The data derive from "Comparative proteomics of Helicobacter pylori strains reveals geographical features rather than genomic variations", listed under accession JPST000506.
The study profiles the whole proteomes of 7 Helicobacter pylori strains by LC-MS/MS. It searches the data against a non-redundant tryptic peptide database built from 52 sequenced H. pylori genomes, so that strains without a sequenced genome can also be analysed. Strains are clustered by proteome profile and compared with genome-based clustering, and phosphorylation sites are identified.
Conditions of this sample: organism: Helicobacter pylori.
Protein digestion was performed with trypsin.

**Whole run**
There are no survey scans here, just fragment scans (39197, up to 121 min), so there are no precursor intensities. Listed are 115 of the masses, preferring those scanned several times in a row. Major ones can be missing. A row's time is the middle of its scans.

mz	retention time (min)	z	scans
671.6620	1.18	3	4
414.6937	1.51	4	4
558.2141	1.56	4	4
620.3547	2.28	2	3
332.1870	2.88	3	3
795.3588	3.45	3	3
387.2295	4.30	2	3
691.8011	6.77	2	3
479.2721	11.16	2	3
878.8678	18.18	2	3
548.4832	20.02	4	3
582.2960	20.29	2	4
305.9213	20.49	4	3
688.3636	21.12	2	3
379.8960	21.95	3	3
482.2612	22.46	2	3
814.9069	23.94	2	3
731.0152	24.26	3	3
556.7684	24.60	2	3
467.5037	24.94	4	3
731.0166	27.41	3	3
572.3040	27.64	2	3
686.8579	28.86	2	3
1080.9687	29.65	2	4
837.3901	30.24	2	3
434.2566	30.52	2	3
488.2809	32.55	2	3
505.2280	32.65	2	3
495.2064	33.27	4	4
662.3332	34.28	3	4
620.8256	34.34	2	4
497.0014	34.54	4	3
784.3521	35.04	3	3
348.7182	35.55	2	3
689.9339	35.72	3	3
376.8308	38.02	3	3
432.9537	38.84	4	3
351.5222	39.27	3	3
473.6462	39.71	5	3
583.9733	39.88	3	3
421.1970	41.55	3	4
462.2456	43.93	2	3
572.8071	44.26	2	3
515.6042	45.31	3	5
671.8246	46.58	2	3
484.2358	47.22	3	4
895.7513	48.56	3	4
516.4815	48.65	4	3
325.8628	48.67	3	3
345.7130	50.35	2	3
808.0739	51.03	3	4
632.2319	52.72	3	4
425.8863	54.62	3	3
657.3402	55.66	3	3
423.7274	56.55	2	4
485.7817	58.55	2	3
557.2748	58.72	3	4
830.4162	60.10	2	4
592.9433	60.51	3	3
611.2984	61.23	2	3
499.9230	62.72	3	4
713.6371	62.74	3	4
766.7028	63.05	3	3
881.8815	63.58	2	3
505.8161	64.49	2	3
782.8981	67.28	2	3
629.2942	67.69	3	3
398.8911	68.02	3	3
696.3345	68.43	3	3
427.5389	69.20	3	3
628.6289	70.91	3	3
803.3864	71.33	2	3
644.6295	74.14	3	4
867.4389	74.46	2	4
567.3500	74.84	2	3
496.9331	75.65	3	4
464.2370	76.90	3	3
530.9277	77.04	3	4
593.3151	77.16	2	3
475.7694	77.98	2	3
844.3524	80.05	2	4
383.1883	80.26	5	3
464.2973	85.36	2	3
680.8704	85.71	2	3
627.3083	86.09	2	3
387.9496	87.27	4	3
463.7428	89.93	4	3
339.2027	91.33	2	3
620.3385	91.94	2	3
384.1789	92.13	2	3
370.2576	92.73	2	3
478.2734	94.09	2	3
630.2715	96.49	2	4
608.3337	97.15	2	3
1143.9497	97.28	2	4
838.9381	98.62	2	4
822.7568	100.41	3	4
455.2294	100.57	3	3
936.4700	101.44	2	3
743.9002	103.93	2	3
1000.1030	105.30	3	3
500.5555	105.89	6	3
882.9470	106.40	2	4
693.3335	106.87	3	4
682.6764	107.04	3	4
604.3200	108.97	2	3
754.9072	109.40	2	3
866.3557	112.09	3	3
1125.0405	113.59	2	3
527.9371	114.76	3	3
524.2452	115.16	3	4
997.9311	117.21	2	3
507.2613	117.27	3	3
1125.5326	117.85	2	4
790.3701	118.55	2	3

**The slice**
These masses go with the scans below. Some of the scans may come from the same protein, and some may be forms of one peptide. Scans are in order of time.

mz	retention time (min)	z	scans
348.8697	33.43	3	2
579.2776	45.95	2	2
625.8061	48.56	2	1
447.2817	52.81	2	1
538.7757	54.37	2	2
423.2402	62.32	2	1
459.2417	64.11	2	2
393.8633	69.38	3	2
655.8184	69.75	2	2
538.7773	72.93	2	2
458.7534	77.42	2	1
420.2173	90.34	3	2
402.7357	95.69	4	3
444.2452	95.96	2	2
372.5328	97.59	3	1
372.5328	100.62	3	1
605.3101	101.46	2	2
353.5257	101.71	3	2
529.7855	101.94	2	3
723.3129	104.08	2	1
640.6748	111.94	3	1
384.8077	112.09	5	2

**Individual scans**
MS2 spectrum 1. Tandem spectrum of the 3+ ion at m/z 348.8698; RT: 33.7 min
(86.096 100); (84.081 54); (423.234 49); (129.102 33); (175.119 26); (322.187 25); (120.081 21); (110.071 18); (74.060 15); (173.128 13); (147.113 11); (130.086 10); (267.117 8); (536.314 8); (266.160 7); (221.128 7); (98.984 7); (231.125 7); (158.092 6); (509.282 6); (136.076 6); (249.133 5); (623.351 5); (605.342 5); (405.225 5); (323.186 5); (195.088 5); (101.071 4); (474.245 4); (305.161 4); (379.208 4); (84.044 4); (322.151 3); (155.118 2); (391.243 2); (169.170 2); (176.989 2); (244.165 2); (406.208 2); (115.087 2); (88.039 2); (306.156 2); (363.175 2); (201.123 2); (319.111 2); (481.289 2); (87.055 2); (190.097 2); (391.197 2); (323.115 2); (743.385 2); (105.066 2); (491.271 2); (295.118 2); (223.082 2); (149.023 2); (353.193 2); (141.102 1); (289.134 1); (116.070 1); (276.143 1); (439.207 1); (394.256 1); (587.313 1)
Peptide call: KHGVSLTFR - 0.99
Peak labels:
(86.096 100) "immonium L/I"; (84.081 54) "immonium K-NH3"; (423.234 49) "y3"; (129.102 33) "?"; (175.119 26) "y1"; (322.187 25) "y2"; (120.081 21) "immonium F"; (110.071 18) "immonium H"; (74.060 15) "immonium T"; (173.128 13) "int(SL-CO)"; (147.113 11) "?"; (130.086 10) "?"; (267.117 8) "?"; (536.314 8) "y4"; (266.160 7) "b2"; (221.128 7) "?"; (98.984 7) "?"; (231.125 7) "?"; (158.092 6) "y1-NH3"; (509.282 6) "b5"; (136.076 6) "?"; (249.133 5) "b2-NH3"; (623.351 5) "y5"; (605.342 5) "b6-NH3"; (405.225 5) "b4-NH3"; (323.186 5) "b3"; (195.088 5) "int(HG)"; (101.071 4) "?"; (474.245 4) "?"; (305.161 4) "y2-NH3"; (379.208 4) "?"; (84.044 4) "?"; (322.151 3) "?"; (155.118 2) "?"; (391.243 2) "?"; (169.170 2) "?"; (176.989 2) "?"; (244.165 2) "?"; (406.208 2) "y3-NH3"; (115.087 2) "?"; (88.039 2) "?"; (306.156 2) "b3-NH3"; (363.175 2) "?"; (201.123 2) "int(SL)"; (319.111 2) "?"; (481.289 2) "a5"; (87.055 2) "?"; (190.097 2) "?"; (391.197 2) "?"; (323.115 2) "?"; (743.385 2) "?"; (105.066 2) "?"; (491.271 2) "b5-H2O"; (295.118 2) "?"; (223.082 2) "?"; (149.023 2) "?"; (353.193 2) "?"; (141.102 1) "?"; (289.134 1) "?"; (116.070 1) "?"; (276.143 1) "?"; (439.207 1) "?"; (394.256 1) "?"; (587.313 1) "?"

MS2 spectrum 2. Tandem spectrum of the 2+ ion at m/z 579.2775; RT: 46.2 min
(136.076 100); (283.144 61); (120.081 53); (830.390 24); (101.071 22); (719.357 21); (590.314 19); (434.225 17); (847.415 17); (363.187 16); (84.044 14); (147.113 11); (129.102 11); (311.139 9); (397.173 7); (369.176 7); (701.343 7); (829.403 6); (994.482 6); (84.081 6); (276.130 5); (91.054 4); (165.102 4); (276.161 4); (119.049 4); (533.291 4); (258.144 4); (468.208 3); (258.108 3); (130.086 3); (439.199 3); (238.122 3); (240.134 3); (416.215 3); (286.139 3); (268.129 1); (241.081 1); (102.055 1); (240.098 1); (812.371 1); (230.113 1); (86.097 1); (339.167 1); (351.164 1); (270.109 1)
Peptide call: YFQEGVASEK - 0.99
Peak labels:
(136.076 100) "immonium Y"; (283.144 61) "a2"; (120.081 53) "immonium F"; (830.390 24) "y8-NH3"; (101.071 22) "immonium Q"; (719.357 21) "y7"; (590.314 19) "y6"; (434.225 17) "y4"; (847.415 17) "y8"; (363.187 16) "y3"; (84.044 14) "immonium E-H2O"; (147.113 11) "y1"; (129.102 11) "y1-H2O"; (311.139 9) "b2"; (397.173 7) "?"; (369.176 7) "?"; (701.343 7) "y7-H2O"; (829.403 6) "y8-H2O"; (994.482 6) "y9"; (84.081 6) "immonium K-NH3"; (276.130 5) "?"; (91.054 4) "?"; (165.102 4) "?"; (276.161 4) "?"; (119.049 4) "?"; (533.291 4) "y5"; (258.144 4) "y2-H2O"; (468.208 3) "?"; (258.108 3) "int(QE)"; (130.086 3) "y1-NH3"; (439.199 3) "b3"; (238.122 3) "?"; (240.134 3) "?"; (416.215 3) "y4-H2O"; (286.139 3) "int(EGV)"; (268.129 1) "int(EGV-H2O)"; (241.081 1) "?"; (102.055 1) "immonium E"; (240.098 1) "int(QE-H2O)"; (812.371 1) "?"; (230.113 1) "int(QE-CO)"; (86.097 1) "?"; (339.167 1) "?"; (351.164 1) "?"; (270.109 1) "?"

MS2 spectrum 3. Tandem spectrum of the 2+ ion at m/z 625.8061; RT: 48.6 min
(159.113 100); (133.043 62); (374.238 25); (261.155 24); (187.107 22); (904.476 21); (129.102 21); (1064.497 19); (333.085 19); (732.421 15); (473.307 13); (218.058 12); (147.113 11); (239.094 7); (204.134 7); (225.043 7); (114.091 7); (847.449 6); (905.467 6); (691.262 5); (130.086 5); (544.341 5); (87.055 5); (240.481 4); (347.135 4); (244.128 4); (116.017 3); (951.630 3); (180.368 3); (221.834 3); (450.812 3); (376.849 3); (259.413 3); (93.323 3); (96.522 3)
Peptide call: SVC[+57.0215]GDSTAVLNK - 0.99
Peak labels:
(159.113 100) "a2"; (133.043 62) "immonium C(cam)"; (374.238 25) "y3"; (261.155 24) "y2"; (187.107 22) "b2"; (904.476 21) "y9"; (129.102 21) "y1-H2O"; (1064.497 19) "y10"; (333.085 19) "int(C[+57.0215]GD)"; (732.421 15) "y7"; (473.307 13) "y4"; (218.058 12) "int(C[+57.0215]G)"; (147.113 11) "y1"; (239.094 7) "?"; (204.134 7) "?"; (225.043 7) "?"; (114.091 7) "?"; (847.449 6) "y8"; (905.467 6) "?"; (691.262 5) "?"; (130.086 5) "y1-NH3"; (544.341 5) "y5"; (87.055 5) "immonium N"; (240.481 4) "?"; (347.135 4) "b3"; (244.128 4) "y2-NH3"; (116.017 3) "?"; (951.630 3) "?"; (180.368 3) "?"; (221.834 3) "?"; (450.812 3) "?"; (376.849 3) "?"; (259.413 3) "?"; (93.323 3) "?"; (96.522 3) "?"

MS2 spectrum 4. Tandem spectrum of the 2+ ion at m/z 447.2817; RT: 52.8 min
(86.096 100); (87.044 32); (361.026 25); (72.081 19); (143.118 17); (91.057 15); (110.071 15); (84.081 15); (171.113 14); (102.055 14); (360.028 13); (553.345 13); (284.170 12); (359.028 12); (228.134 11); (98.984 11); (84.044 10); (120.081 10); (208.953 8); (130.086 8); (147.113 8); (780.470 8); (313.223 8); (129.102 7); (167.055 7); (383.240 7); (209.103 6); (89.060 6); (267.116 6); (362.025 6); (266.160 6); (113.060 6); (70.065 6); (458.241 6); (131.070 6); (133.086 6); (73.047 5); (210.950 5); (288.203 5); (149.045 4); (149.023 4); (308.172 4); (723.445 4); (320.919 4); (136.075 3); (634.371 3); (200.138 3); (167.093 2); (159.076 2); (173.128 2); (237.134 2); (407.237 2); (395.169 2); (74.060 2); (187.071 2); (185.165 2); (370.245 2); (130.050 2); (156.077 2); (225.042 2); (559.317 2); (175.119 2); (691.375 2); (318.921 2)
Peptide call: LGGIGIVHK - 0.99
Peak labels:
(86.096 100) "immonium L/I"; (87.044 32) "?"; (361.026 25) "?"; (72.081 19) "immonium V"; (143.118 17) "a2"; (91.057 15) "?"; (110.071 15) "immonium H"; (84.081 15) "immonium K-NH3"; (171.113 14) "b2"; (102.055 14) "?"; (360.028 13) "?"; (553.345 13) "y5"; (284.170 12) "y2"; (359.028 12) "?"; (228.134 11) "b3"; (98.984 11) "?"; (84.044 10) "?"; (120.081 10) "?"; (208.953 8) "?"; (130.086 8) "y1-NH3"; (147.113 8) "y1"; (780.470 8) "y8"; (313.223 8) "?"; (129.102 7) "y1-H2O"; (167.055 7) "?"; (383.240 7) "y3"; (209.103 6) "?"; (89.060 6) "?"; (267.116 6) "?"; (362.025 6) "?"; (266.160 6) "y2-H2O"; (113.060 6) "?"; (70.065 6) "?"; (458.241 6) "?"; (131.070 6) "?"; (133.086 6) "?"; (73.047 5) "?"; (210.950 5) "?"; (288.203 5) "?"; (149.045 4) "?"; (149.023 4) "?"; (308.172 4) "?"; (723.445 4) "y7"; (320.919 4) "?"; (136.075 3) "?"; (634.371 3) "?"; (200.138 3) "a3"; (167.093 2) "?"; (159.076 2) "?"; (173.128 2) "?"; (237.134 2) "int(VH)"; (407.237 2) "int(GIVH)"; (395.169 2) "?"; (74.060 2) "?"; (187.071 2) "?"; (185.165 2) "?"; (370.245 2) "?"; (130.050 2) "?"; (156.077 2) "?"; (225.042 2) "?"; (559.317 2) "?"; (175.119 2) "?"; (691.375 2) "?"; (318.921 2) "?"

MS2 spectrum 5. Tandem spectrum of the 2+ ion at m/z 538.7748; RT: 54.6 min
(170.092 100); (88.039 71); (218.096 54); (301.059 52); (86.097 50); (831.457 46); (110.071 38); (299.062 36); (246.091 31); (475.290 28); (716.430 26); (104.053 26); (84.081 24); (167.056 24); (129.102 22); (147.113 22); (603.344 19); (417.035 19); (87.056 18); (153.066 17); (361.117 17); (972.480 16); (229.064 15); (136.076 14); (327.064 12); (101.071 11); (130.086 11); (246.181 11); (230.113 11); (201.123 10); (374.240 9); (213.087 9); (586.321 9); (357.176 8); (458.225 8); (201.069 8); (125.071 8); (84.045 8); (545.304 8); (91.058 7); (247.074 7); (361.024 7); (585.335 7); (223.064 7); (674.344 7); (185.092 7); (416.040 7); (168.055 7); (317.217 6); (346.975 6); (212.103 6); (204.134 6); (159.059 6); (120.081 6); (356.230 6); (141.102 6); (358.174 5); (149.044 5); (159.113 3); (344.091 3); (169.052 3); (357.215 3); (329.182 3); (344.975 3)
Peptide call: NMDIQTQVK - 0.99
Peak labels:
(170.092 100) "?"; (88.039 71) "immonium D"; (218.096 54) "a2"; (301.059 52) "?"; (86.097 50) "immonium L/I"; (831.457 46) "y7"; (110.071 38) "?"; (299.062 36) "?"; (246.091 31) "b2"; (475.290 28) "y4"; (716.430 26) "y6"; (104.053 26) "immonium M"; (84.081 24) "immonium K-NH3"; (167.056 24) "?"; (129.102 22) "y1-H2O"; (147.113 22) "y1"; (603.344 19) "y5"; (417.035 19) "?"; (87.056 18) "a1"; (153.066 17) "?"; (361.117 17) "b3"; (972.480 16) "?"; (229.064 15) "b2-NH3"; (136.076 14) "?"; (327.064 12) "?"; (101.071 11) "immonium Q"; (130.086 11) "y1-NH3"; (246.181 11) "y2"; (230.113 11) "?"; (201.123 10) "?"; (374.240 9) "y3"; (213.087 9) "?"; (586.321 9) "y5-NH3"; (357.176 8) "int(DIQ)"; (458.225 8) "int(DIQT)"; (201.069 8) "?"; (125.071 8) "?"; (84.045 8) "immonium Q-NH3"; (545.304 8) "?"; (91.058 7) "?"; (247.074 7) "?"; (361.024 7) "?"; (585.335 7) "y5-H2O"; (223.064 7) "?"; (674.344 7) "?"; (185.092 7) "?"; (416.040 7) "?"; (168.055 7) "?"; (317.217 6) "?"; (346.975 6) "?"; (212.103 6) "?"; (204.134 6) "?"; (159.059 6) "?"; (120.081 6) "?"; (356.230 6) "y3-H2O"; (141.102 6) "?"; (358.174 5) "int(QTQ)"; (149.044 5) "?"; (159.113 3) "?"; (344.091 3) "b3-NH3"; (169.052 3) "?"; (357.215 3) "y3-NH3"; (329.182 3) "int(TQV)"; (344.975 3) "?"

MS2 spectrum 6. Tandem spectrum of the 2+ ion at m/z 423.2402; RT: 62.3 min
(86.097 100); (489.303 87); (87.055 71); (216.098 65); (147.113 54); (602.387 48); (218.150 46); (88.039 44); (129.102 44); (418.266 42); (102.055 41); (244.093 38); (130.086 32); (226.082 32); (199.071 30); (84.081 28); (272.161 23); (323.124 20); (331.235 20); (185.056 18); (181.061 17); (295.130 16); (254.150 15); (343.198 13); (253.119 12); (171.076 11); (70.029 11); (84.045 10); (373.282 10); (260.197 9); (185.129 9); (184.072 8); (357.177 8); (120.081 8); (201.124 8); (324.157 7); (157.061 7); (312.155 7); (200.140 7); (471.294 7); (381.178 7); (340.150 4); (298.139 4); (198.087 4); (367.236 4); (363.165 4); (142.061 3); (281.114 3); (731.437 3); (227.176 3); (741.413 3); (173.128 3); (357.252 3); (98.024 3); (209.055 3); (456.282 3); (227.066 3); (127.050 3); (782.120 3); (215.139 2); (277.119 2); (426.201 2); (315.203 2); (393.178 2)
Peptide call: NELASLAK - 0.99
Peak labels:
(86.097 100) "immonium L/I"; (489.303 87) "y5"; (87.055 71) "a1"; (216.098 65) "a2"; (147.113 54) "y1"; (602.387 48) "y6"; (218.150 46) "y2"; (88.039 44) "?"; (129.102 44) "y1-H2O"; (418.266 42) "y4"; (102.055 41) "immonium E"; (244.093 38) "b2"; (130.086 32) "y1-NH3"; (226.082 32) "b2-H2O"; (199.071 30) "?"; (84.081 28) "immonium K-NH3"; (272.161 23) "int(LAS)"; (323.124 20) "?"; (331.235 20) "y3"; (185.056 18) "?"; (181.061 17) "?"; (295.130 16) "?"; (254.150 15) "int(LAS-H2O)"; (343.198 13) "int(ASLA)"; (253.119 12) "?"; (171.076 11) "?"; (70.029 11) "?"; (84.045 10) "immonium E-H2O"; (373.282 10) "?"; (260.197 9) "?"; (185.129 9) "int(LA)"; (184.072 8) "?"; (357.177 8) "b3"; (120.081 8) "?"; (201.124 8) "y2-NH3"; (324.157 7) "?"; (157.061 7) "?"; (312.155 7) "?"; (200.140 7) "y2-H2O"; (471.294 7) "y5-H2O"; (381.178 7) "?"; (340.150 4) "b3-NH3"; (298.139 4) "?"; (198.087 4) "?"; (367.236 4) "?"; (363.165 4) "?"; (142.061 3) "?"; (281.114 3) "?"; (731.437 3) "y7"; (227.176 3) "?"; (741.413 3) "?"; (173.128 3) "?"; (357.252 3) "?"; (98.024 3) "?"; (209.055 3) "?"; (456.282 3) "?"; (227.066 3) "b2-NH3"; (127.050 3) "?"; (782.120 3) "?"; (215.139 2) "?"; (277.119 2) "?"; (426.201 2) "?"; (315.203 2) "?"; (393.178 2) "?"

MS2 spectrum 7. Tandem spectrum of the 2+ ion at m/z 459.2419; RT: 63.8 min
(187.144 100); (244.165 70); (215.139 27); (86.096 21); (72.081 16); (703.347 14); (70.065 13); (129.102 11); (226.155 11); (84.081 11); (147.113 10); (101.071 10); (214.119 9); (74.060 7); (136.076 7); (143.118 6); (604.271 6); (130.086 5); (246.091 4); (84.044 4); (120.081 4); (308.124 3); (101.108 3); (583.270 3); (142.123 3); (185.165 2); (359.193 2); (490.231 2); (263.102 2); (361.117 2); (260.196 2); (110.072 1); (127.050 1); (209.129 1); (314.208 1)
Peptide call: TLVNMDPK - 0.99
Peak labels:
(187.144 100) "a2"; (244.165 70) "y2"; (215.139 27) "b2"; (86.096 21) "immonium L/I"; (72.081 16) "immonium V"; (703.347 14) "y6"; (70.065 13) "immonium P"; (129.102 11) "y1-H2O"; (226.155 11) "y2-H2O"; (84.081 11) "immonium K-NH3"; (147.113 10) "y1"; (101.071 10) "?"; (214.119 9) "int(VN)"; (74.060 7) "a1"; (136.076 7) "?"; (143.118 6) "?"; (604.271 6) "y5"; (130.086 5) "y1-NH3"; (246.091 4) "int(NM)"; (84.044 4) "?"; (120.081 4) "?"; (308.124 3) "?"; (101.108 3) "immonium K"; (583.270 3) "?"; (142.123 3) "?"; (185.165 2) "?"; (359.193 2) "y3"; (490.231 2) "y4"; (263.102 2) "?"; (361.117 2) "int(NMD)"; (260.196 2) "?"; (110.072 1) "?"; (127.050 1) "?"; (209.129 1) "?"; (314.208 1) "b3"

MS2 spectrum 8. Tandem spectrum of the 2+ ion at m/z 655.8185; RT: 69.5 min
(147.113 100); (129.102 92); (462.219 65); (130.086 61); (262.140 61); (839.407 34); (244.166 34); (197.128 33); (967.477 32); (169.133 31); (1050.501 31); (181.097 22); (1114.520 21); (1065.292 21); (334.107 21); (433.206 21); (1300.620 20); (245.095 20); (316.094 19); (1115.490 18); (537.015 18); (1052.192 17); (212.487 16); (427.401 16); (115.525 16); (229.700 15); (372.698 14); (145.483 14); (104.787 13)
Peptide call: VPM[+15.9949]QYTIAEDK - 0.99
Peak labels:
(147.113 100) "y1"; (129.102 92) "y1-H2O"; (462.219 65) "y4"; (130.086 61) "y1-NH3"; (262.140 61) "y2"; (839.407 34) "y7"; (244.166 34) "?"; (197.128 33) "b2"; (967.477 32) "y8"; (169.133 31) "a2"; (1050.501 31) "?"; (181.097 22) "?"; (1114.520 21) "y9"; (1065.292 21) "?"; (334.107 21) "?"; (433.206 21) "?"; (1300.620 20) "?"; (245.095 20) "int(PM[+15.9949])"; (316.094 19) "?"; (1115.490 18) "?"; (537.015 18) "?"; (1052.192 17) "?"; (212.487 16) "?"; (427.401 16) "?"; (115.525 16) "?"; (229.700 15) "?"; (372.698 14) "?"; (145.483 14) "?"; (104.787 13) "?"

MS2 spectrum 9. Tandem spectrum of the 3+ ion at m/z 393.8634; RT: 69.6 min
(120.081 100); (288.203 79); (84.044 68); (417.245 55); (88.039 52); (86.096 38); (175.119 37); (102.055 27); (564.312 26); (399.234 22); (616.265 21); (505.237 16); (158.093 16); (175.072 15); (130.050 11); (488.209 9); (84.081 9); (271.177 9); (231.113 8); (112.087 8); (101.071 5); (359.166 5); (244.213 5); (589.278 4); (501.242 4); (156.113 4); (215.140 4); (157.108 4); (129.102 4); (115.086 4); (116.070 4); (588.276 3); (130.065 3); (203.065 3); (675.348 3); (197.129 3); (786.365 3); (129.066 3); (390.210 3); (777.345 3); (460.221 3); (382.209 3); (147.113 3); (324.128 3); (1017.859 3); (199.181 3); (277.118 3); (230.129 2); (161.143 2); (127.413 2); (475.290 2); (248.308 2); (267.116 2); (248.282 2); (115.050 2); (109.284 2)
Peptide call: DSREQFEIR - 0.99
Peak labels:
(120.081 100) "immonium F"; (288.203 79) "y2"; (84.044 68) "immonium E-H2O"; (417.245 55) "y3"; (88.039 52) "a1"; (86.096 38) "immonium L/I"; (175.119 37) "y1"; (102.055 27) "immonium E"; (564.312 26) "y4"; (399.234 22) "y3-H2O"; (616.265 21) "b5"; (505.237 16) "?"; (158.093 16) "y1-NH3"; (175.072 15) "a2"; (130.050 11) "?"; (488.209 9) "b4"; (84.081 9) "?"; (271.177 9) "y2-NH3"; (231.113 8) "?"; (112.087 8) "immonium R-NH3"; (101.071 5) "immonium Q"; (359.166 5) "b3"; (244.213 5) "?"; (589.278 4) "?"; (501.242 4) "int(SREQ)"; (156.113 4) "?"; (215.140 4) "?"; (157.108 4) "y1-H2O"; (129.102 4) "?"; (115.086 4) "?"; (116.070 4) "?"; (588.276 3) "a5"; (130.065 3) "?"; (203.065 3) "b2"; (675.348 3) "y5-NH3"; (197.129 3) "?"; (786.365 3) "?"; (129.066 3) "?"; (390.210 3) "?"; (777.345 3) "?"; (460.221 3) "?"; (382.209 3) "?"; (147.113 3) "?"; (324.128 3) "?"; (1017.859 3) "?"; (199.181 3) "?"; (277.118 3) "int(FE)"; (230.129 2) "?"; (161.143 2) "?"; (127.413 2) "?"; (475.290 2) "?"; (248.308 2) "?"; (267.116 2) "?"; (248.282 2) "?"; (115.050 2) "?"; (109.284 2) "?"

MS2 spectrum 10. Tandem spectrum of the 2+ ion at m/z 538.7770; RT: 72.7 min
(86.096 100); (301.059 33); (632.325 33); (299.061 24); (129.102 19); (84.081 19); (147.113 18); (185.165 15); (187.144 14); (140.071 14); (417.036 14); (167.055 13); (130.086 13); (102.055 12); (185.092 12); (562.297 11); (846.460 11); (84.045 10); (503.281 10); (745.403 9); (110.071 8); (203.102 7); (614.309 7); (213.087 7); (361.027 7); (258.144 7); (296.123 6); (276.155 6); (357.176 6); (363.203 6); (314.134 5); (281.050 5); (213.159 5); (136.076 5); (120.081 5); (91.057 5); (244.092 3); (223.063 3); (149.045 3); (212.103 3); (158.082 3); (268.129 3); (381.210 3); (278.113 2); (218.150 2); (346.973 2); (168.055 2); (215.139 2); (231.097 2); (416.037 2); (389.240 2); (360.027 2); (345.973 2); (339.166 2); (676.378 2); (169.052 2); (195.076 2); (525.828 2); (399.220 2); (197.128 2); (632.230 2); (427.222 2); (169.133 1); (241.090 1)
Peptide call: ETTIENLEK - 0.99
Peak labels:
(86.096 100) "immonium L/I"; (301.059 33) "?"; (632.325 33) "y5"; (299.061 24) "?"; (129.102 19) "y1-H2O"; (84.081 19) "immonium K-NH3"; (147.113 18) "y1"; (185.165 15) "?"; (187.144 14) "int(TI-CO)"; (140.071 14) "?"; (417.036 14) "?"; (167.055 13) "?"; (130.086 13) "y1-NH3"; (102.055 12) "a1"; (185.092 12) "?"; (562.297 11) "?"; (846.460 11) "y7"; (84.045 10) "immonium E-H2O"; (503.281 10) "y4"; (745.403 9) "y6"; (110.071 8) "?"; (203.102 7) "a2"; (614.309 7) "y5-H2O"; (213.087 7) "b2-H2O"; (361.027 7) "?"; (258.144 7) "y2-H2O"; (296.123 6) "?"; (276.155 6) "y2"; (357.176 6) "int(IEN)"; (363.203 6) "?"; (314.134 5) "b3-H2O"; (281.050 5) "?"; (213.159 5) "?"; (136.076 5) "?"; (120.081 5) "?"; (91.057 5) "?"; (244.092 3) "int(EN)"; (223.063 3) "?"; (149.045 3) "?"; (212.103 3) "?"; (158.082 3) "?"; (268.129 3) "?"; (381.210 3) "?"; (278.113 2) "?"; (218.150 2) "?"; (346.973 2) "?"; (168.055 2) "?"; (215.139 2) "int(TI)"; (231.097 2) "b2"; (416.037 2) "?"; (389.240 2) "y3"; (360.027 2) "?"; (345.973 2) "?"; (339.166 2) "int(IEN-H2O)"; (676.378 2) "?"; (169.052 2) "?"; (195.076 2) "?"; (525.828 2) "?"; (399.220 2) "?"; (197.128 2) "int(TI-H2O)"; (632.230 2) "?"; (427.222 2) "b4-H2O"; (169.133 1) "?"; (241.090 1) "?"

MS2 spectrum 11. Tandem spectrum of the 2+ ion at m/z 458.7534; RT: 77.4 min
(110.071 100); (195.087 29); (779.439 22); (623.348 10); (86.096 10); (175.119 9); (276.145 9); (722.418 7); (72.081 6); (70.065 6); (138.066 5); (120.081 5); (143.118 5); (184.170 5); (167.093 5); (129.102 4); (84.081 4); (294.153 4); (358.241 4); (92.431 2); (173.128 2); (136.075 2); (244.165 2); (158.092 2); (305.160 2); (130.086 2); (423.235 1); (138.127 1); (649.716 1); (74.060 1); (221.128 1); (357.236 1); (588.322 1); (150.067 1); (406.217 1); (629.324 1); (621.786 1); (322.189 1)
Against scan 1, the neutral mass is about 128.10 Da lighter. The peaks in common include that scan's y1, y2, y3 and y5. Moved by the same mass: scan 1's b3 to 195.087 (b2 here).
Peptide call: HGVSLTFR - 0.99
Peak labels:
(110.071 100) "immonium H"; (195.087 29) "b2"; (779.439 22) "y7"; (623.348 10) "y5"; (86.096 10) "immonium L/I"; (175.119 9) "y1"; (276.145 9) "b3-H2O"; (722.418 7) "y6"; (72.081 6) "immonium V"; (70.065 6) "?"; (138.066 5) "?"; (120.081 5) "immonium F"; (143.118 5) "?"; (184.170 5) "?"; (167.093 5) "a2"; (129.102 4) "?"; (84.081 4) "?"; (294.153 4) "b3"; (358.241 4) "?"; (92.431 2) "?"; (173.128 2) "?"; (136.075 2) "?"; (244.165 2) "?"; (158.092 2) "y1-NH3"; (305.160 2) "y2-NH3"; (130.086 2) "?"; (423.235 1) "y3"; (138.127 1) "?"; (649.716 1) "?"; (74.060 1) "immonium T"; (221.128 1) "?"; (357.236 1) "?"; (588.322 1) "?"; (150.067 1) "?"; (406.217 1) "?"; (629.324 1) "?"; (621.786 1) "?"; (322.189 1) "y2"

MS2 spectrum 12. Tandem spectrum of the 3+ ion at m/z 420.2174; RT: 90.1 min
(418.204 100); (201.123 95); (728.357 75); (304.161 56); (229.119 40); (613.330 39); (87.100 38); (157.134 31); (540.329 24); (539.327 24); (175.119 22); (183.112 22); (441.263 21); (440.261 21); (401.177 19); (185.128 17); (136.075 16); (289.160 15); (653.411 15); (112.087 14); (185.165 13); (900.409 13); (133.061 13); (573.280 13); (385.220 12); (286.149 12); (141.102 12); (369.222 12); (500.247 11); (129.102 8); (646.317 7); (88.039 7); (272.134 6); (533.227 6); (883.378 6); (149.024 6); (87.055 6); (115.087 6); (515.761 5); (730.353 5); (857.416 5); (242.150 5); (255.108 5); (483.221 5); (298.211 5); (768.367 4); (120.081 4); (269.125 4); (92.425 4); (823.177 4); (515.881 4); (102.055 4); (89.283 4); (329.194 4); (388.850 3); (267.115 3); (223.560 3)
Peptide call: IDIDRIDERN - 0.99
Peak labels:
(418.204 100) "y3"; (201.123 95) "a2"; (728.357 75) "?"; (304.161 56) "?"; (229.119 40) "b2"; (613.330 39) "b5"; (87.100 38) "?"; (157.134 31) "?"; (540.329 24) "?"; (539.327 24) "?"; (175.119 22) "?"; (183.112 22) "?"; (441.263 21) "?"; (440.261 21) "?"; (401.177 19) "y3-NH3"; (185.128 17) "?"; (136.075 16) "?"; (289.160 15) "y2"; (653.411 15) "?"; (112.087 14) "immonium R-NH3"; (185.165 13) "?"; (900.409 13) "y7-NH3"; (133.061 13) "y1"; (573.280 13) "y9^2+"; (385.220 12) "int(IDR)"; (286.149 12) "?"; (141.102 12) "?"; (369.222 12) "?"; (500.247 11) "int(DIDR)"; (129.102 8) "?"; (646.317 7) "y5"; (88.039 7) "immonium D"; (272.134 6) "y2-NH3"; (533.227 6) "y4"; (883.378 6) "?"; (149.024 6) "?"; (87.055 6) "immonium N"; (115.087 6) "?"; (515.761 5) "y8^2+"; (730.353 5) "?"; (857.416 5) "?"; (242.150 5) "?"; (255.108 5) "?"; (483.221 5) "?"; (298.211 5) "?"; (768.367 4) "?"; (120.081 4) "?"; (269.125 4) "?"; (92.425 4) "?"; (823.177 4) "?"; (515.881 4) "?"; (102.055 4) "immonium E"; (89.283 4) "?"; (329.194 4) "?"; (388.850 3) "?"; (267.115 3) "y4^2+"; (223.560 3) "?"

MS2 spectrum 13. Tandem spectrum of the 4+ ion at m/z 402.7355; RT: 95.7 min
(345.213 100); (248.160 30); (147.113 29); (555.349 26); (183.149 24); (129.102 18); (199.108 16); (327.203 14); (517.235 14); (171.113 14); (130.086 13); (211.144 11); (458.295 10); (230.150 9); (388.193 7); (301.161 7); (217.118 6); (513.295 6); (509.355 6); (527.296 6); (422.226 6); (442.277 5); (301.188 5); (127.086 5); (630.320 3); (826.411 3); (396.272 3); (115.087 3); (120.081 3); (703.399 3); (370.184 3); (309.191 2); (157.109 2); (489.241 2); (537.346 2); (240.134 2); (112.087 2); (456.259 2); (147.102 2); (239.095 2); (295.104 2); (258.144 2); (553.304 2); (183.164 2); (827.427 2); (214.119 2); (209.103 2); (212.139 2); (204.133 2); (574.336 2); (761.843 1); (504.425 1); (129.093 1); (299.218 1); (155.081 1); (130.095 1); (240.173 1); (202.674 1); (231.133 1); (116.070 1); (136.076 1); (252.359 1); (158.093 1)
Peptide call: RSGSEIRGPIPLPTK - 0.99
Peak labels:
(345.213 100) "y3"; (248.160 30) "y2"; (147.113 29) "y1"; (555.349 26) "y5"; (183.149 24) "int(PI-CO)"; (129.102 18) "y1-H2O"; (199.108 16) "int(PT)"; (327.203 14) "y3-H2O"; (517.235 14) "b5"; (171.113 14) "int(PT-CO)"; (130.086 13) "y1-NH3"; (211.144 11) "int(PI)"; (458.295 10) "y4"; (230.150 9) "y2-H2O"; (388.193 7) "b4"; (301.161 7) "b3"; (217.118 6) "?"; (513.295 6) "?"; (509.355 6) "?"; (527.296 6) "b10^2+"; (422.226 6) "b8^2+"; (442.277 5) "?"; (301.188 5) "?"; (127.086 5) "int(GP-CO)"; (630.320 3) "b6"; (826.411 3) "b8-NH3"; (396.272 3) "?"; (115.087 3) "?"; (120.081 3) "?"; (703.399 3) "?"; (370.184 3) "b4-H2O"; (309.191 2) "?"; (157.109 2) "?"; (489.241 2) "a5"; (537.346 2) "?"; (240.134 2) "?"; (112.087 2) "immonium R-NH3"; (456.259 2) "int(EIRG)"; (147.102 2) "?"; (239.095 2) "?"; (295.104 2) "?"; (258.144 2) "?"; (553.304 2) "?"; (183.164 2) "?"; (827.427 2) "?"; (214.119 2) "?"; (209.103 2) "?"; (212.139 2) "?"; (204.133 2) "?"; (574.336 2) "?"; (761.843 1) "?"; (504.425 1) "?"; (129.093 1) "?"; (299.218 1) "?"; (155.081 1) "int(GP)"; (130.095 1) "?"; (240.173 1) "?"; (202.674 1) "?"; (231.133 1) "y2-NH3"; (116.070 1) "y2-NH3^2+"; (136.076 1) "?"; (252.359 1) "?"; (158.093 1) "?"

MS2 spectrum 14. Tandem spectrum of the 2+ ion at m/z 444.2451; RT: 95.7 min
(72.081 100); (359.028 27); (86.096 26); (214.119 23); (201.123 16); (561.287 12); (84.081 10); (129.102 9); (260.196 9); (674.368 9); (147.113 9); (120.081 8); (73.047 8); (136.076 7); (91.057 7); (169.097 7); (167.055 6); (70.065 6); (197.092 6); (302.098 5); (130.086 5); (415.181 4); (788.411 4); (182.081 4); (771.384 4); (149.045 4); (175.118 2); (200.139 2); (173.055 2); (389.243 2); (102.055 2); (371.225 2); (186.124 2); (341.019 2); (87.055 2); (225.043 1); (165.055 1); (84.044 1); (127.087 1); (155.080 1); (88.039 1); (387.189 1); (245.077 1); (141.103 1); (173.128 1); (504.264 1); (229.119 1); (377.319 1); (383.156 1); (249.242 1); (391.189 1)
Peptide call: VNLGDELK - 0.99
Peak labels:
(72.081 100) "immonium V"; (359.028 27) "?"; (86.096 26) "immonium L/I"; (214.119 23) "b2"; (201.123 16) "?"; (561.287 12) "y5"; (84.081 10) "immonium K-NH3"; (129.102 9) "y1-H2O"; (260.196 9) "y2"; (674.368 9) "y6"; (147.113 9) "y1"; (120.081 8) "?"; (73.047 8) "?"; (136.076 7) "?"; (91.057 7) "?"; (169.097 7) "?"; (167.055 6) "?"; (70.065 6) "?"; (197.092 6) "b2-NH3"; (302.098 5) "int(GDE)"; (130.086 5) "y1-NH3"; (415.181 4) "int(LGDE)"; (788.411 4) "y7"; (182.081 4) "?"; (771.384 4) "y7-NH3"; (149.045 4) "?"; (175.118 2) "?"; (200.139 2) "?"; (173.055 2) "int(GD)"; (389.243 2) "y3"; (102.055 2) "immonium E"; (371.225 2) "y3-H2O"; (186.124 2) "a2"; (341.019 2) "?"; (87.055 2) "immonium N"; (225.043 1) "?"; (165.055 1) "?"; (84.044 1) "immonium E-H2O"; (127.087 1) "?"; (155.080 1) "?"; (88.039 1) "immonium D"; (387.189 1) "?"; (245.077 1) "int(DE)"; (141.103 1) "?"; (173.128 1) "?"; (504.264 1) "y4"; (229.119 1) "?"; (377.319 1) "?"; (383.156 1) "?"; (249.242 1) "?"; (391.189 1) "?"

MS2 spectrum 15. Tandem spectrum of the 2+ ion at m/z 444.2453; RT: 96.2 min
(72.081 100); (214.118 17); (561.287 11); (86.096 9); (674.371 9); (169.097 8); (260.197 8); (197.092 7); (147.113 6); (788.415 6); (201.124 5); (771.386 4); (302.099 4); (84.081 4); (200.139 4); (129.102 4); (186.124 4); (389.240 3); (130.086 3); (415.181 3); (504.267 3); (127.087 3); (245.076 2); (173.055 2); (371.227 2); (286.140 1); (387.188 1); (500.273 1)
The same precursor as scan 14. Shared peaks include scan 14's b2, y1, y2, y3, y4, y5, y6 and y7.
Peptide call: VNLGDELK - 0.99
Peak labels:
(72.081 100) "immonium V"; (214.118 17) "b2"; (561.287 11) "y5"; (86.096 9) "immonium L/I"; (674.371 9) "y6"; (169.097 8) "?"; (260.197 8) "y2"; (197.092 7) "b2-NH3"; (147.113 6) "y1"; (788.415 6) "y7"; (201.124 5) "?"; (771.386 4) "y7-NH3"; (302.099 4) "int(GDE)"; (84.081 4) "immonium K-NH3"; (200.139 4) "?"; (129.102 4) "y1-H2O"; (186.124 4) "a2"; (389.240 3) "y3"; (130.086 3) "y1-NH3"; (415.181 3) "int(LGDE)"; (504.267 3) "y4"; (127.087 3) "?"; (245.076 2) "int(DE)"; (173.055 2) "int(GD)"; (371.227 2) "y3-H2O"; (286.140 1) "int(LGD)"; (387.188 1) "?"; (500.273 1) "?"

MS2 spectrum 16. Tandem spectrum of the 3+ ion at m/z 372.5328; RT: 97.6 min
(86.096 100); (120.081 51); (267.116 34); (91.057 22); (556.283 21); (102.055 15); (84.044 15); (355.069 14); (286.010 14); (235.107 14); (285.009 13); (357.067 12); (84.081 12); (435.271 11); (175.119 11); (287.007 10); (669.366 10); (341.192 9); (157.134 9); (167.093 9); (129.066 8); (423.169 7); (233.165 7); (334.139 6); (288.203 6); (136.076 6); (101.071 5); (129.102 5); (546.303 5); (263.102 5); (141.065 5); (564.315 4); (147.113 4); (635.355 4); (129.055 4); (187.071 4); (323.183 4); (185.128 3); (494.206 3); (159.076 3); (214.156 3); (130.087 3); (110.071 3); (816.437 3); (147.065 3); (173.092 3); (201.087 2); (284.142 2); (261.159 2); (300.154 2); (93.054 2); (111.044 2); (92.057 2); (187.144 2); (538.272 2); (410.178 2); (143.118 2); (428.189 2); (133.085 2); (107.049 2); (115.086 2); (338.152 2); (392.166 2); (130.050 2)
Peptide call: LADFLSQH[+57.0215]K - 0.75
Peak labels:
(86.096 100) "immonium L/I"; (120.081 51) "immonium F"; (267.116 34) "?"; (91.057 22) "?"; (556.283 21) "y4"; (102.055 15) "?"; (84.044 15) "immonium Q-NH3"; (355.069 14) "?"; (286.010 14) "?"; (235.107 14) "?"; (285.009 13) "?"; (357.067 12) "?"; (84.081 12) "immonium K-NH3"; (435.271 11) "?"; (175.119 11) "?"; (287.007 10) "?"; (669.366 10) "y5"; (341.192 9) "y2"; (157.134 9) "a2"; (167.093 9) "?"; (129.066 8) "?"; (423.169 7) "?"; (233.165 7) "?"; (334.139 6) "int(ADF)"; (288.203 6) "?"; (136.076 6) "?"; (101.071 5) "immonium Q"; (129.102 5) "y1-H2O"; (546.303 5) "?"; (263.102 5) "?"; (141.065 5) "?"; (564.315 4) "?"; (147.113 4) "y1"; (635.355 4) "?"; (129.055 4) "?"; (187.071 4) "?"; (323.183 4) "y2-H2O"; (185.128 3) "b2"; (494.206 3) "?"; (159.076 3) "?"; (214.156 3) "?"; (130.087 3) "y1-NH3"; (110.071 3) "immonium H"; (816.437 3) "y6"; (147.065 3) "?"; (173.092 3) "?"; (201.087 2) "?"; (284.142 2) "?"; (261.159 2) "?"; (300.154 2) "b3"; (93.054 2) "?"; (111.044 2) "?"; (92.057 2) "?"; (187.144 2) "?"; (538.272 2) "y4-H2O"; (410.178 2) "int(SQH[+57.0215])"; (143.118 2) "?"; (428.189 2) "?"; (133.085 2) "?"; (107.049 2) "?"; (115.086 2) "?"; (338.152 2) "?"; (392.166 2) "int(SQH[+57.0215]-H2O)"; (130.050 2) "?"

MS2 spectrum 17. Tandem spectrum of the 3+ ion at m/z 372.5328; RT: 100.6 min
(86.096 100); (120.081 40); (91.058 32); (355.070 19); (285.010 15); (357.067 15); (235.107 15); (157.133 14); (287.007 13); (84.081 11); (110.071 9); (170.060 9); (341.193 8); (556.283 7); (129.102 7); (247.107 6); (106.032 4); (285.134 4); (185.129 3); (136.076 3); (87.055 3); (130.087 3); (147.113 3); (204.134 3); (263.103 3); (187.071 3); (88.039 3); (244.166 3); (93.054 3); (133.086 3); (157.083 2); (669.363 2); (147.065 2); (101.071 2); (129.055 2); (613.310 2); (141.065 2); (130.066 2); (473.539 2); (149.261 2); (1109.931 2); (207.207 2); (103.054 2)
Peptide call: LADFLSQH[+57.0215]K - 0.75
Peak labels:
(86.096 100) "immonium L/I"; (120.081 40) "immonium F"; (91.058 32) "?"; (355.070 19) "?"; (285.010 15) "?"; (357.067 15) "?"; (235.107 15) "int(DF-CO)"; (157.133 14) "a2"; (287.007 13) "?"; (84.081 11) "immonium K-NH3"; (110.071 9) "immonium H"; (170.060 9) "?"; (341.193 8) "y2"; (556.283 7) "y4"; (129.102 7) "y1-H2O"; (247.107 6) "?"; (106.032 4) "?"; (285.134 4) "?"; (185.129 3) "b2"; (136.076 3) "?"; (87.055 3) "?"; (130.087 3) "y1-NH3"; (147.113 3) "y1"; (204.134 3) "?"; (263.103 3) "int(DF)"; (187.071 3) "int(AD)"; (88.039 3) "immonium D"; (244.166 3) "?"; (93.054 3) "?"; (133.086 3) "?"; (157.083 2) "?"; (669.363 2) "y5"; (147.065 2) "?"; (101.071 2) "immonium Q"; (129.055 2) "?"; (613.310 2) "?"; (141.065 2) "?"; (130.066 2) "?"; (473.539 2) "?"; (149.261 2) "?"; (1109.931 2) "?"; (207.207 2) "?"; (103.054 2) "?"

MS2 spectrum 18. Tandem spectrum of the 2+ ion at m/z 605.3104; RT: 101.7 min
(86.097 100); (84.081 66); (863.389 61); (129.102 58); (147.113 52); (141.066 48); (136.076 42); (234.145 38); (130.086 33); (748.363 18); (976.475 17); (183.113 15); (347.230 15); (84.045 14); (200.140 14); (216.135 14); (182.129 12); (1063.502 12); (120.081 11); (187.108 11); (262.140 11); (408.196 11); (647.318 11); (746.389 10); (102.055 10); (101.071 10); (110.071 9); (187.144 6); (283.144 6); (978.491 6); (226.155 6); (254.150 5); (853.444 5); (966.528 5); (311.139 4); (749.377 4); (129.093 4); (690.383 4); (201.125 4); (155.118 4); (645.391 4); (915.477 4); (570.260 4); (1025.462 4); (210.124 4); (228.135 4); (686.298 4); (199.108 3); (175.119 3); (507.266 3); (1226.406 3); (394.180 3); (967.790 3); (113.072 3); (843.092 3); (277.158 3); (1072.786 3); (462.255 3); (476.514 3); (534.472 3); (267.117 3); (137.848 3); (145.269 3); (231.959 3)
Peptide call: DVRFETDLSK - 0.98
Peak labels:
(86.097 100) "immonium L/I"; (84.081 66) "immonium K-NH3"; (863.389 61) "b7"; (129.102 58) "y1-H2O"; (147.113 52) "y1"; (141.066 48) "?"; (136.076 42) "?"; (234.145 38) "y2"; (130.086 33) "y1-NH3"; (748.363 18) "b6"; (976.475 17) "b8"; (183.113 15) "int(LS-H2O)"; (347.230 15) "y3"; (84.045 14) "immonium E-H2O"; (200.140 14) "?"; (216.135 14) "y2-H2O"; (182.129 12) "?"; (1063.502 12) "b9"; (120.081 11) "immonium F"; (187.108 11) "a2"; (262.140 11) "?"; (408.196 11) "?"; (647.318 11) "b5"; (746.389 10) "?"; (102.055 10) "immonium E"; (101.071 10) "?"; (110.071 9) "?"; (187.144 6) "?"; (283.144 6) "?"; (978.491 6) "y8-NH3"; (226.155 6) "?"; (254.150 5) "?"; (853.444 5) "?"; (966.528 5) "?"; (311.139 4) "?"; (749.377 4) "?"; (129.093 4) "?"; (690.383 4) "?"; (201.125 4) "int(LS)"; (155.118 4) "?"; (645.391 4) "?"; (915.477 4) "?"; (570.260 4) "?"; (1025.462 4) "?"; (210.124 4) "?"; (228.135 4) "?"; (686.298 4) "?"; (199.108 3) "?"; (175.119 3) "?"; (507.266 3) "?"; (1226.406 3) "?"; (394.180 3) "?"; (967.790 3) "?"; (113.072 3) "?"; (843.092 3) "?"; (277.158 3) "?"; (1072.786 3) "?"; (462.255 3) "y4"; (476.514 3) "?"; (534.472 3) "?"; (267.117 3) "?"; (137.848 3) "?"; (145.269 3) "?"; (231.959 3) "?"

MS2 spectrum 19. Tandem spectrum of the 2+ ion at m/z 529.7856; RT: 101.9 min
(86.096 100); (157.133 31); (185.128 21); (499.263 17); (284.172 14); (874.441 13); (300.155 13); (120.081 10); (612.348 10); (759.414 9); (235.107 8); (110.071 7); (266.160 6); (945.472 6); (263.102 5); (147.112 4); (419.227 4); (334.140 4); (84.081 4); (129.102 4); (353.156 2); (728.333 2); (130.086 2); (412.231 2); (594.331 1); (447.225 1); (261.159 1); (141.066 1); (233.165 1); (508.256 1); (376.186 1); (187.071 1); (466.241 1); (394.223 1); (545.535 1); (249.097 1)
Peptide call: LADFLSQHK - 0.99
Peak labels:
(86.096 100) "immonium L/I"; (157.133 31) "a2"; (185.128 21) "b2"; (499.263 17) "y4"; (284.172 14) "y2"; (874.441 13) "y7"; (300.155 13) "b3"; (120.081 10) "immonium F"; (612.348 10) "y5"; (759.414 9) "y6"; (235.107 8) "int(DF-CO)"; (110.071 7) "immonium H"; (266.160 6) "y2-H2O"; (945.472 6) "y8"; (263.102 5) "int(DF)"; (147.112 4) "y1"; (419.227 4) "a4"; (334.140 4) "int(ADF)"; (84.081 4) "immonium K-NH3"; (129.102 4) "y1-H2O"; (353.156 2) "int(SQH)"; (728.333 2) "?"; (130.086 2) "y1-NH3"; (412.231 2) "y3"; (594.331 1) "y5-H2O"; (447.225 1) "b4"; (261.159 1) "int(FL)"; (141.066 1) "?"; (233.165 1) "int(FL-CO)"; (508.256 1) "?"; (376.186 1) "int(DFL)"; (187.071 1) "int(AD)"; (466.241 1) "int(LSQH)"; (394.223 1) "?"; (545.535 1) "?"; (249.097 1) "?"

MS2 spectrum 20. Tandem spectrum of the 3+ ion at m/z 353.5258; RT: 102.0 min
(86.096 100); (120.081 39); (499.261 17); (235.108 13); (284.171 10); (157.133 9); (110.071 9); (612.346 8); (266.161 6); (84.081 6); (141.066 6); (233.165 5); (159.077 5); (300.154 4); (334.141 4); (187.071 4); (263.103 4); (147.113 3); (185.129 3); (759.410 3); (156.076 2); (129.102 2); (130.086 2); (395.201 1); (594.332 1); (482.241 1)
The same neutral mass as scan 19, at another charge and at about the same time. Recurring here: scan 19's b2, b3, y1, y2, y4, y5 and y6.
Peptide call: LADFLSQHK - 0.99
Peak labels:
(86.096 100) "immonium L/I"; (120.081 39) "immonium F"; (499.261 17) "y4"; (235.108 13) "int(DF-CO)"; (284.171 10) "y2"; (157.133 9) "a2"; (110.071 9) "immonium H"; (612.346 8) "y5"; (266.161 6) "y2-H2O"; (84.081 6) "immonium K-NH3"; (141.066 6) "?"; (233.165 5) "?"; (159.077 5) "int(AD-CO)"; (300.154 4) "b3"; (334.141 4) "int(ADF)"; (187.071 4) "int(AD)"; (263.103 4) "int(DF)"; (147.113 3) "y1"; (185.129 3) "b2"; (759.410 3) "y6"; (156.076 2) "?"; (129.102 2) "y1-H2O"; (130.086 2) "y1-NH3"; (395.201 1) "y3-NH3"; (594.332 1) "y5-H2O"; (482.241 1) "?"

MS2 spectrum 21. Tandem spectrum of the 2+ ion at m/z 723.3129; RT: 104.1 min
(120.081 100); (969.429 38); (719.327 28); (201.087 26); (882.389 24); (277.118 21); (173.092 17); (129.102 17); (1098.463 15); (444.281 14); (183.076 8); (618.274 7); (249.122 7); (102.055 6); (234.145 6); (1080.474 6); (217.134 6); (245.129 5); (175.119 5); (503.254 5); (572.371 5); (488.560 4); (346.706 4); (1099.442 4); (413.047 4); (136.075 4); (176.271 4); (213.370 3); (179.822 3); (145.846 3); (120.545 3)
Peptide call: EAFESYTDEAQR - 0.99
Peak labels:
(120.081 100) "immonium F"; (969.429 38) "y8"; (719.327 28) "y6"; (201.087 26) "b2"; (882.389 24) "y7"; (277.118 21) "int(FE)"; (173.092 17) "a2"; (129.102 17) "?"; (1098.463 15) "y9"; (444.281 14) "?"; (183.076 8) "b2-H2O"; (618.274 7) "y5"; (249.122 7) "int(FE-CO)"; (102.055 6) "a1"; (234.145 6) "?"; (1080.474 6) "y9-H2O"; (217.134 6) "?"; (245.129 5) "?"; (175.119 5) "y1"; (503.254 5) "y4"; (572.371 5) "?"; (488.560 4) "?"; (346.706 4) "?"; (1099.442 4) "?"; (413.047 4) "?"; (136.075 4) "immonium Y"; (176.271 4) "?"; (213.370 3) "?"; (179.822 3) "?"; (145.846 3) "?"; (120.545 3) "?"

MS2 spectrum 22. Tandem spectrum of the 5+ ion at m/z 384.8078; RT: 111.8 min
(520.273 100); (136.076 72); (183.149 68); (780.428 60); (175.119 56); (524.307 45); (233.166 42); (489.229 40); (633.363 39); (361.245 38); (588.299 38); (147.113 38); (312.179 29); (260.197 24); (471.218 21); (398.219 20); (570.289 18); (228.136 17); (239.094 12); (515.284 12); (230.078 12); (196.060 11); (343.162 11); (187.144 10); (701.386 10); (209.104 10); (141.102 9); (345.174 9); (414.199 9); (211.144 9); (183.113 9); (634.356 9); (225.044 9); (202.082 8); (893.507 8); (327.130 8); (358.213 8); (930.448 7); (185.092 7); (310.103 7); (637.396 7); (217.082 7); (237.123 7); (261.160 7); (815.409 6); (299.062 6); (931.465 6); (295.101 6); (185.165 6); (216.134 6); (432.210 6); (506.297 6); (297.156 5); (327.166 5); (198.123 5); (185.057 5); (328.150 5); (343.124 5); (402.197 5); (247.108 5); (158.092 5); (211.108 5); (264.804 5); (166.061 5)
Peptide call: KSESGVINDPIFIHAHR - 0.99
Peak labels:
(520.273 100) "y4"; (136.076 72) "?"; (183.149 68) "int(PI-CO)"; (780.428 60) "y6"; (175.119 56) "y1"; (524.307 45) "?"; (233.166 42) "int(IF-CO)"; (489.229 40) "b5"; (633.363 39) "y5"; (361.245 38) "?"; (588.299 38) "b6"; (147.113 38) "?"; (312.179 29) "y2"; (260.197 24) "?"; (471.218 21) "b5-H2O"; (398.219 20) "int(FIH)"; (570.289 18) "b6-H2O"; (228.136 17) "int(IN)"; (239.094 12) "?"; (515.284 12) "?"; (230.078 12) "int(ND)"; (196.060 11) "?"; (343.162 11) "int(IND)"; (187.144 10) "?"; (701.386 10) "b7"; (209.104 10) "int(HA)"; (141.102 9) "?"; (345.174 9) "b3"; (414.199 9) "b4-H2O"; (211.144 9) "int(PI)"; (183.113 9) "?"; (634.356 9) "?"; (225.044 9) "?"; (202.082 8) "int(ND-CO)"; (893.507 8) "y7"; (327.130 8) "int(NDP)"; (358.213 8) "int(PIF)"; (930.448 7) "b9"; (185.092 7) "?"; (310.103 7) "?"; (637.396 7) "?"; (217.082 7) "int(SE)"; (237.123 7) "?"; (261.160 7) "int(IF)"; (815.409 6) "?"; (299.062 6) "?"; (931.465 6) "?"; (295.101 6) "?"; (185.165 6) "?"; (216.134 6) "b2"; (432.210 6) "b4"; (506.297 6) "?"; (297.156 5) "?"; (327.166 5) "b3-H2O"; (198.123 5) "b2-H2O"; (185.057 5) "?"; (328.150 5) "b3-NH3"; (343.124 5) "?"; (402.197 5) "?"; (247.108 5) "?"; (158.092 5) "y1-NH3"; (211.108 5) "?"; (264.804 5) "?"; (166.061 5) "?"

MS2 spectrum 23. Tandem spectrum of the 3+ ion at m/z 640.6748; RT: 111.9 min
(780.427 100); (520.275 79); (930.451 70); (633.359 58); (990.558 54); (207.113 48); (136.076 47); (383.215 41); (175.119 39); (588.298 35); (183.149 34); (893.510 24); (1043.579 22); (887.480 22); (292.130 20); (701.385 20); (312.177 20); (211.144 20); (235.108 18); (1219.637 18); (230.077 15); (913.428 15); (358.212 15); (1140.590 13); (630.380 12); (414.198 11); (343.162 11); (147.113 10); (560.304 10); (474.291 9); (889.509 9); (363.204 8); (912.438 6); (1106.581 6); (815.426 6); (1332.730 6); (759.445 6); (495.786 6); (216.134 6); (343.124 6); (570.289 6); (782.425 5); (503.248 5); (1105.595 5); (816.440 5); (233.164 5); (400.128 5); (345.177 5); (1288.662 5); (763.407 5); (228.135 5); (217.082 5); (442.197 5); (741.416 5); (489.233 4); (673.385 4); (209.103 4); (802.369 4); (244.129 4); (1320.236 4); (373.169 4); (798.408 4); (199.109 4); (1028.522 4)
The same neutral mass as scan 22, in a different charge state and at about the same time. Recurring here: that scan's b7, b9, y1, y2, y4, y5, y6 and y7.
Peptide call: KSESGVINDPIFIHAHR - 0.99
Peak labels:
(780.427 100) "y6"; (520.275 79) "y4"; (930.451 70) "b9"; (633.359 58) "y5"; (990.558 54) "y8"; (207.113 48) "?"; (136.076 47) "?"; (383.215 41) "y3"; (175.119 39) "y1"; (588.298 35) "b6"; (183.149 34) "int(PI-CO)"; (893.510 24) "y7"; (1043.579 22) "?"; (887.480 22) "?"; (292.130 20) "?"; (701.385 20) "b7"; (312.177 20) "y2"; (211.144 20) "int(PI)"; (235.108 18) "?"; (1219.637 18) "y10"; (230.077 15) "int(ND)"; (913.428 15) "b9-NH3"; (358.212 15) "int(PIF)"; (1140.590 13) "b11"; (630.380 12) "?"; (414.198 11) "b4-H2O"; (343.162 11) "int(IND)"; (147.113 10) "?"; (560.304 10) "a6"; (474.291 9) "?"; (889.509 9) "?"; (363.204 8) "?"; (912.438 6) "b9-H2O"; (1106.581 6) "?"; (815.426 6) "b8"; (1332.730 6) "?"; (759.445 6) "?"; (495.786 6) "y8^2+"; (216.134 6) "b2"; (343.124 6) "?"; (570.289 6) "b6-H2O"; (782.425 5) "?"; (503.248 5) "y4-NH3"; (1105.595 5) "y9"; (816.440 5) "?"; (233.164 5) "?"; (400.128 5) "?"; (345.177 5) "b3"; (1288.662 5) "?"; (763.407 5) "y6-NH3"; (228.135 5) "int(IN)"; (217.082 5) "int(SE)"; (442.197 5) "?"; (741.416 5) "?"; (489.233 4) "b5"; (673.385 4) "a7"; (209.103 4) "int(HA)"; (802.369 4) "?"; (244.129 4) "int(SGV)"; (1320.236 4) "?"; (373.169 4) "int(ESGV)"; (798.408 4) "?"; (199.109 4) "b2-NH3"; (1028.522 4) "?"
Probably mixed in: AYGVEQGVEVVK, charge 2, m/z 639.34; its peaks: y1 (147.113); b2 (235.108); b3 (292.130); y4 (474.291); y6 (630.380); y8 (887.480); y10 (1043.579)

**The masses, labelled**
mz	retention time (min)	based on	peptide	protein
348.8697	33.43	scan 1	KHGVSLTFR	D-lactate dehydrogenase (cytochrome) (A0ABD6QYN7)
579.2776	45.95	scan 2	YFQEGVASEK	guaB
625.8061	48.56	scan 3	SVC[+57.0215]GDSTAVLNK	DUF262 domain-containing protein (A0ABD7CCT6)
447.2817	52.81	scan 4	LGGIGIVHK	guaB
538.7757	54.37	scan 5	NMDIQTQVK	guaB
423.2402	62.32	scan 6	NELASLAK	Polyisoprenoid-binding protein (A0A0S1XMA8)
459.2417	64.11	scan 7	TLVNMDPK	rpoZ
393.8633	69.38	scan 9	DSREQFEIR	rpsJ
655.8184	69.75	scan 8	VPM[+15.9949]QYTIAEDK	Polyisoprenoid-binding protein (A0A0S1XMA8)
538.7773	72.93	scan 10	ETTIENLEK	arsS
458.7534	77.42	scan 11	HGVSLTFR	D-lactate dehydrogenase (cytochrome) (A0ABD6QYN7)
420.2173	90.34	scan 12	IDIDRIDERN	rpoZ
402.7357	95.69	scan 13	RSGSEIRGPIPLPTK	rpsJ
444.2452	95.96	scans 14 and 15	VNLGDELK	a variant or close relative of Polyisoprenoid-binding protein (A0A0S1XMA8)
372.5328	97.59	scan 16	LADFLSQH[+57.0215]K (uncertain)	Rhodanese-like domain-containing protein (A0A7K1P025), if the peptide is right
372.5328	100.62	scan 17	LADFLSQH[+57.0215]K (uncertain)	Rhodanese-like domain-containing protein (A0A7K1P025), if the peptide is right
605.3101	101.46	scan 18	DVRFETDLSK	guaB
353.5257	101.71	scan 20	LADFLSQHK	Rhodanese-like domain-containing protein (A0A7K1P025)
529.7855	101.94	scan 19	LADFLSQHK	Rhodanese-like domain-containing protein (A0A7K1P025)
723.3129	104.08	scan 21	EAFESYTDEAQR	DUF262 domain-containing protein (A0ABD7CCT6)
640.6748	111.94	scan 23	KSESGVINDPIFIHAHR	guaB
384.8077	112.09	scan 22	KSESGVINDPIFIHAHR	guaB

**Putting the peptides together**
- Scans 1 and 11: 2 peptides of D-lactate dehydrogenase (cytochrome) (B0X56_02035, A0ABD6QYN7). These scans cover residues 64-72 of its 948 residues.
- Scans 2, 4, 5, 18, 22 and 23: 5 peptides of Inosine-5'-monophosphate dehydrogenase (guaB, P56088). These scans cover residues 63-80, 87-103, 137-146 and 397-406 of its 481 residues.
- Scans 3 and 21: 2 peptides of DUF262 domain-containing protein (HGK51_03090, A0ABD7CCT6). These scans cover residues 372-383 and 612-623 of its 682 residues.
- Scans 6, 8, 14 and 15: 3 peptides of Polyisoprenoid-binding protein (BB451_01510, A0A0S1XMA8) or of its close relatives.
- Scans 7 and 12: 2 peptides of DNA-directed RNA polymerase subunit omega (rpoZ, P60325). These scans cover residues 41-48 and 65-74 of its 74 residues.
- Scans 9 and 13: 2 peptides of Small ribosomal subunit protein uS10 (rpsJ, P66328). These scans cover residues 29-43 and 58-66 of its 104 residues.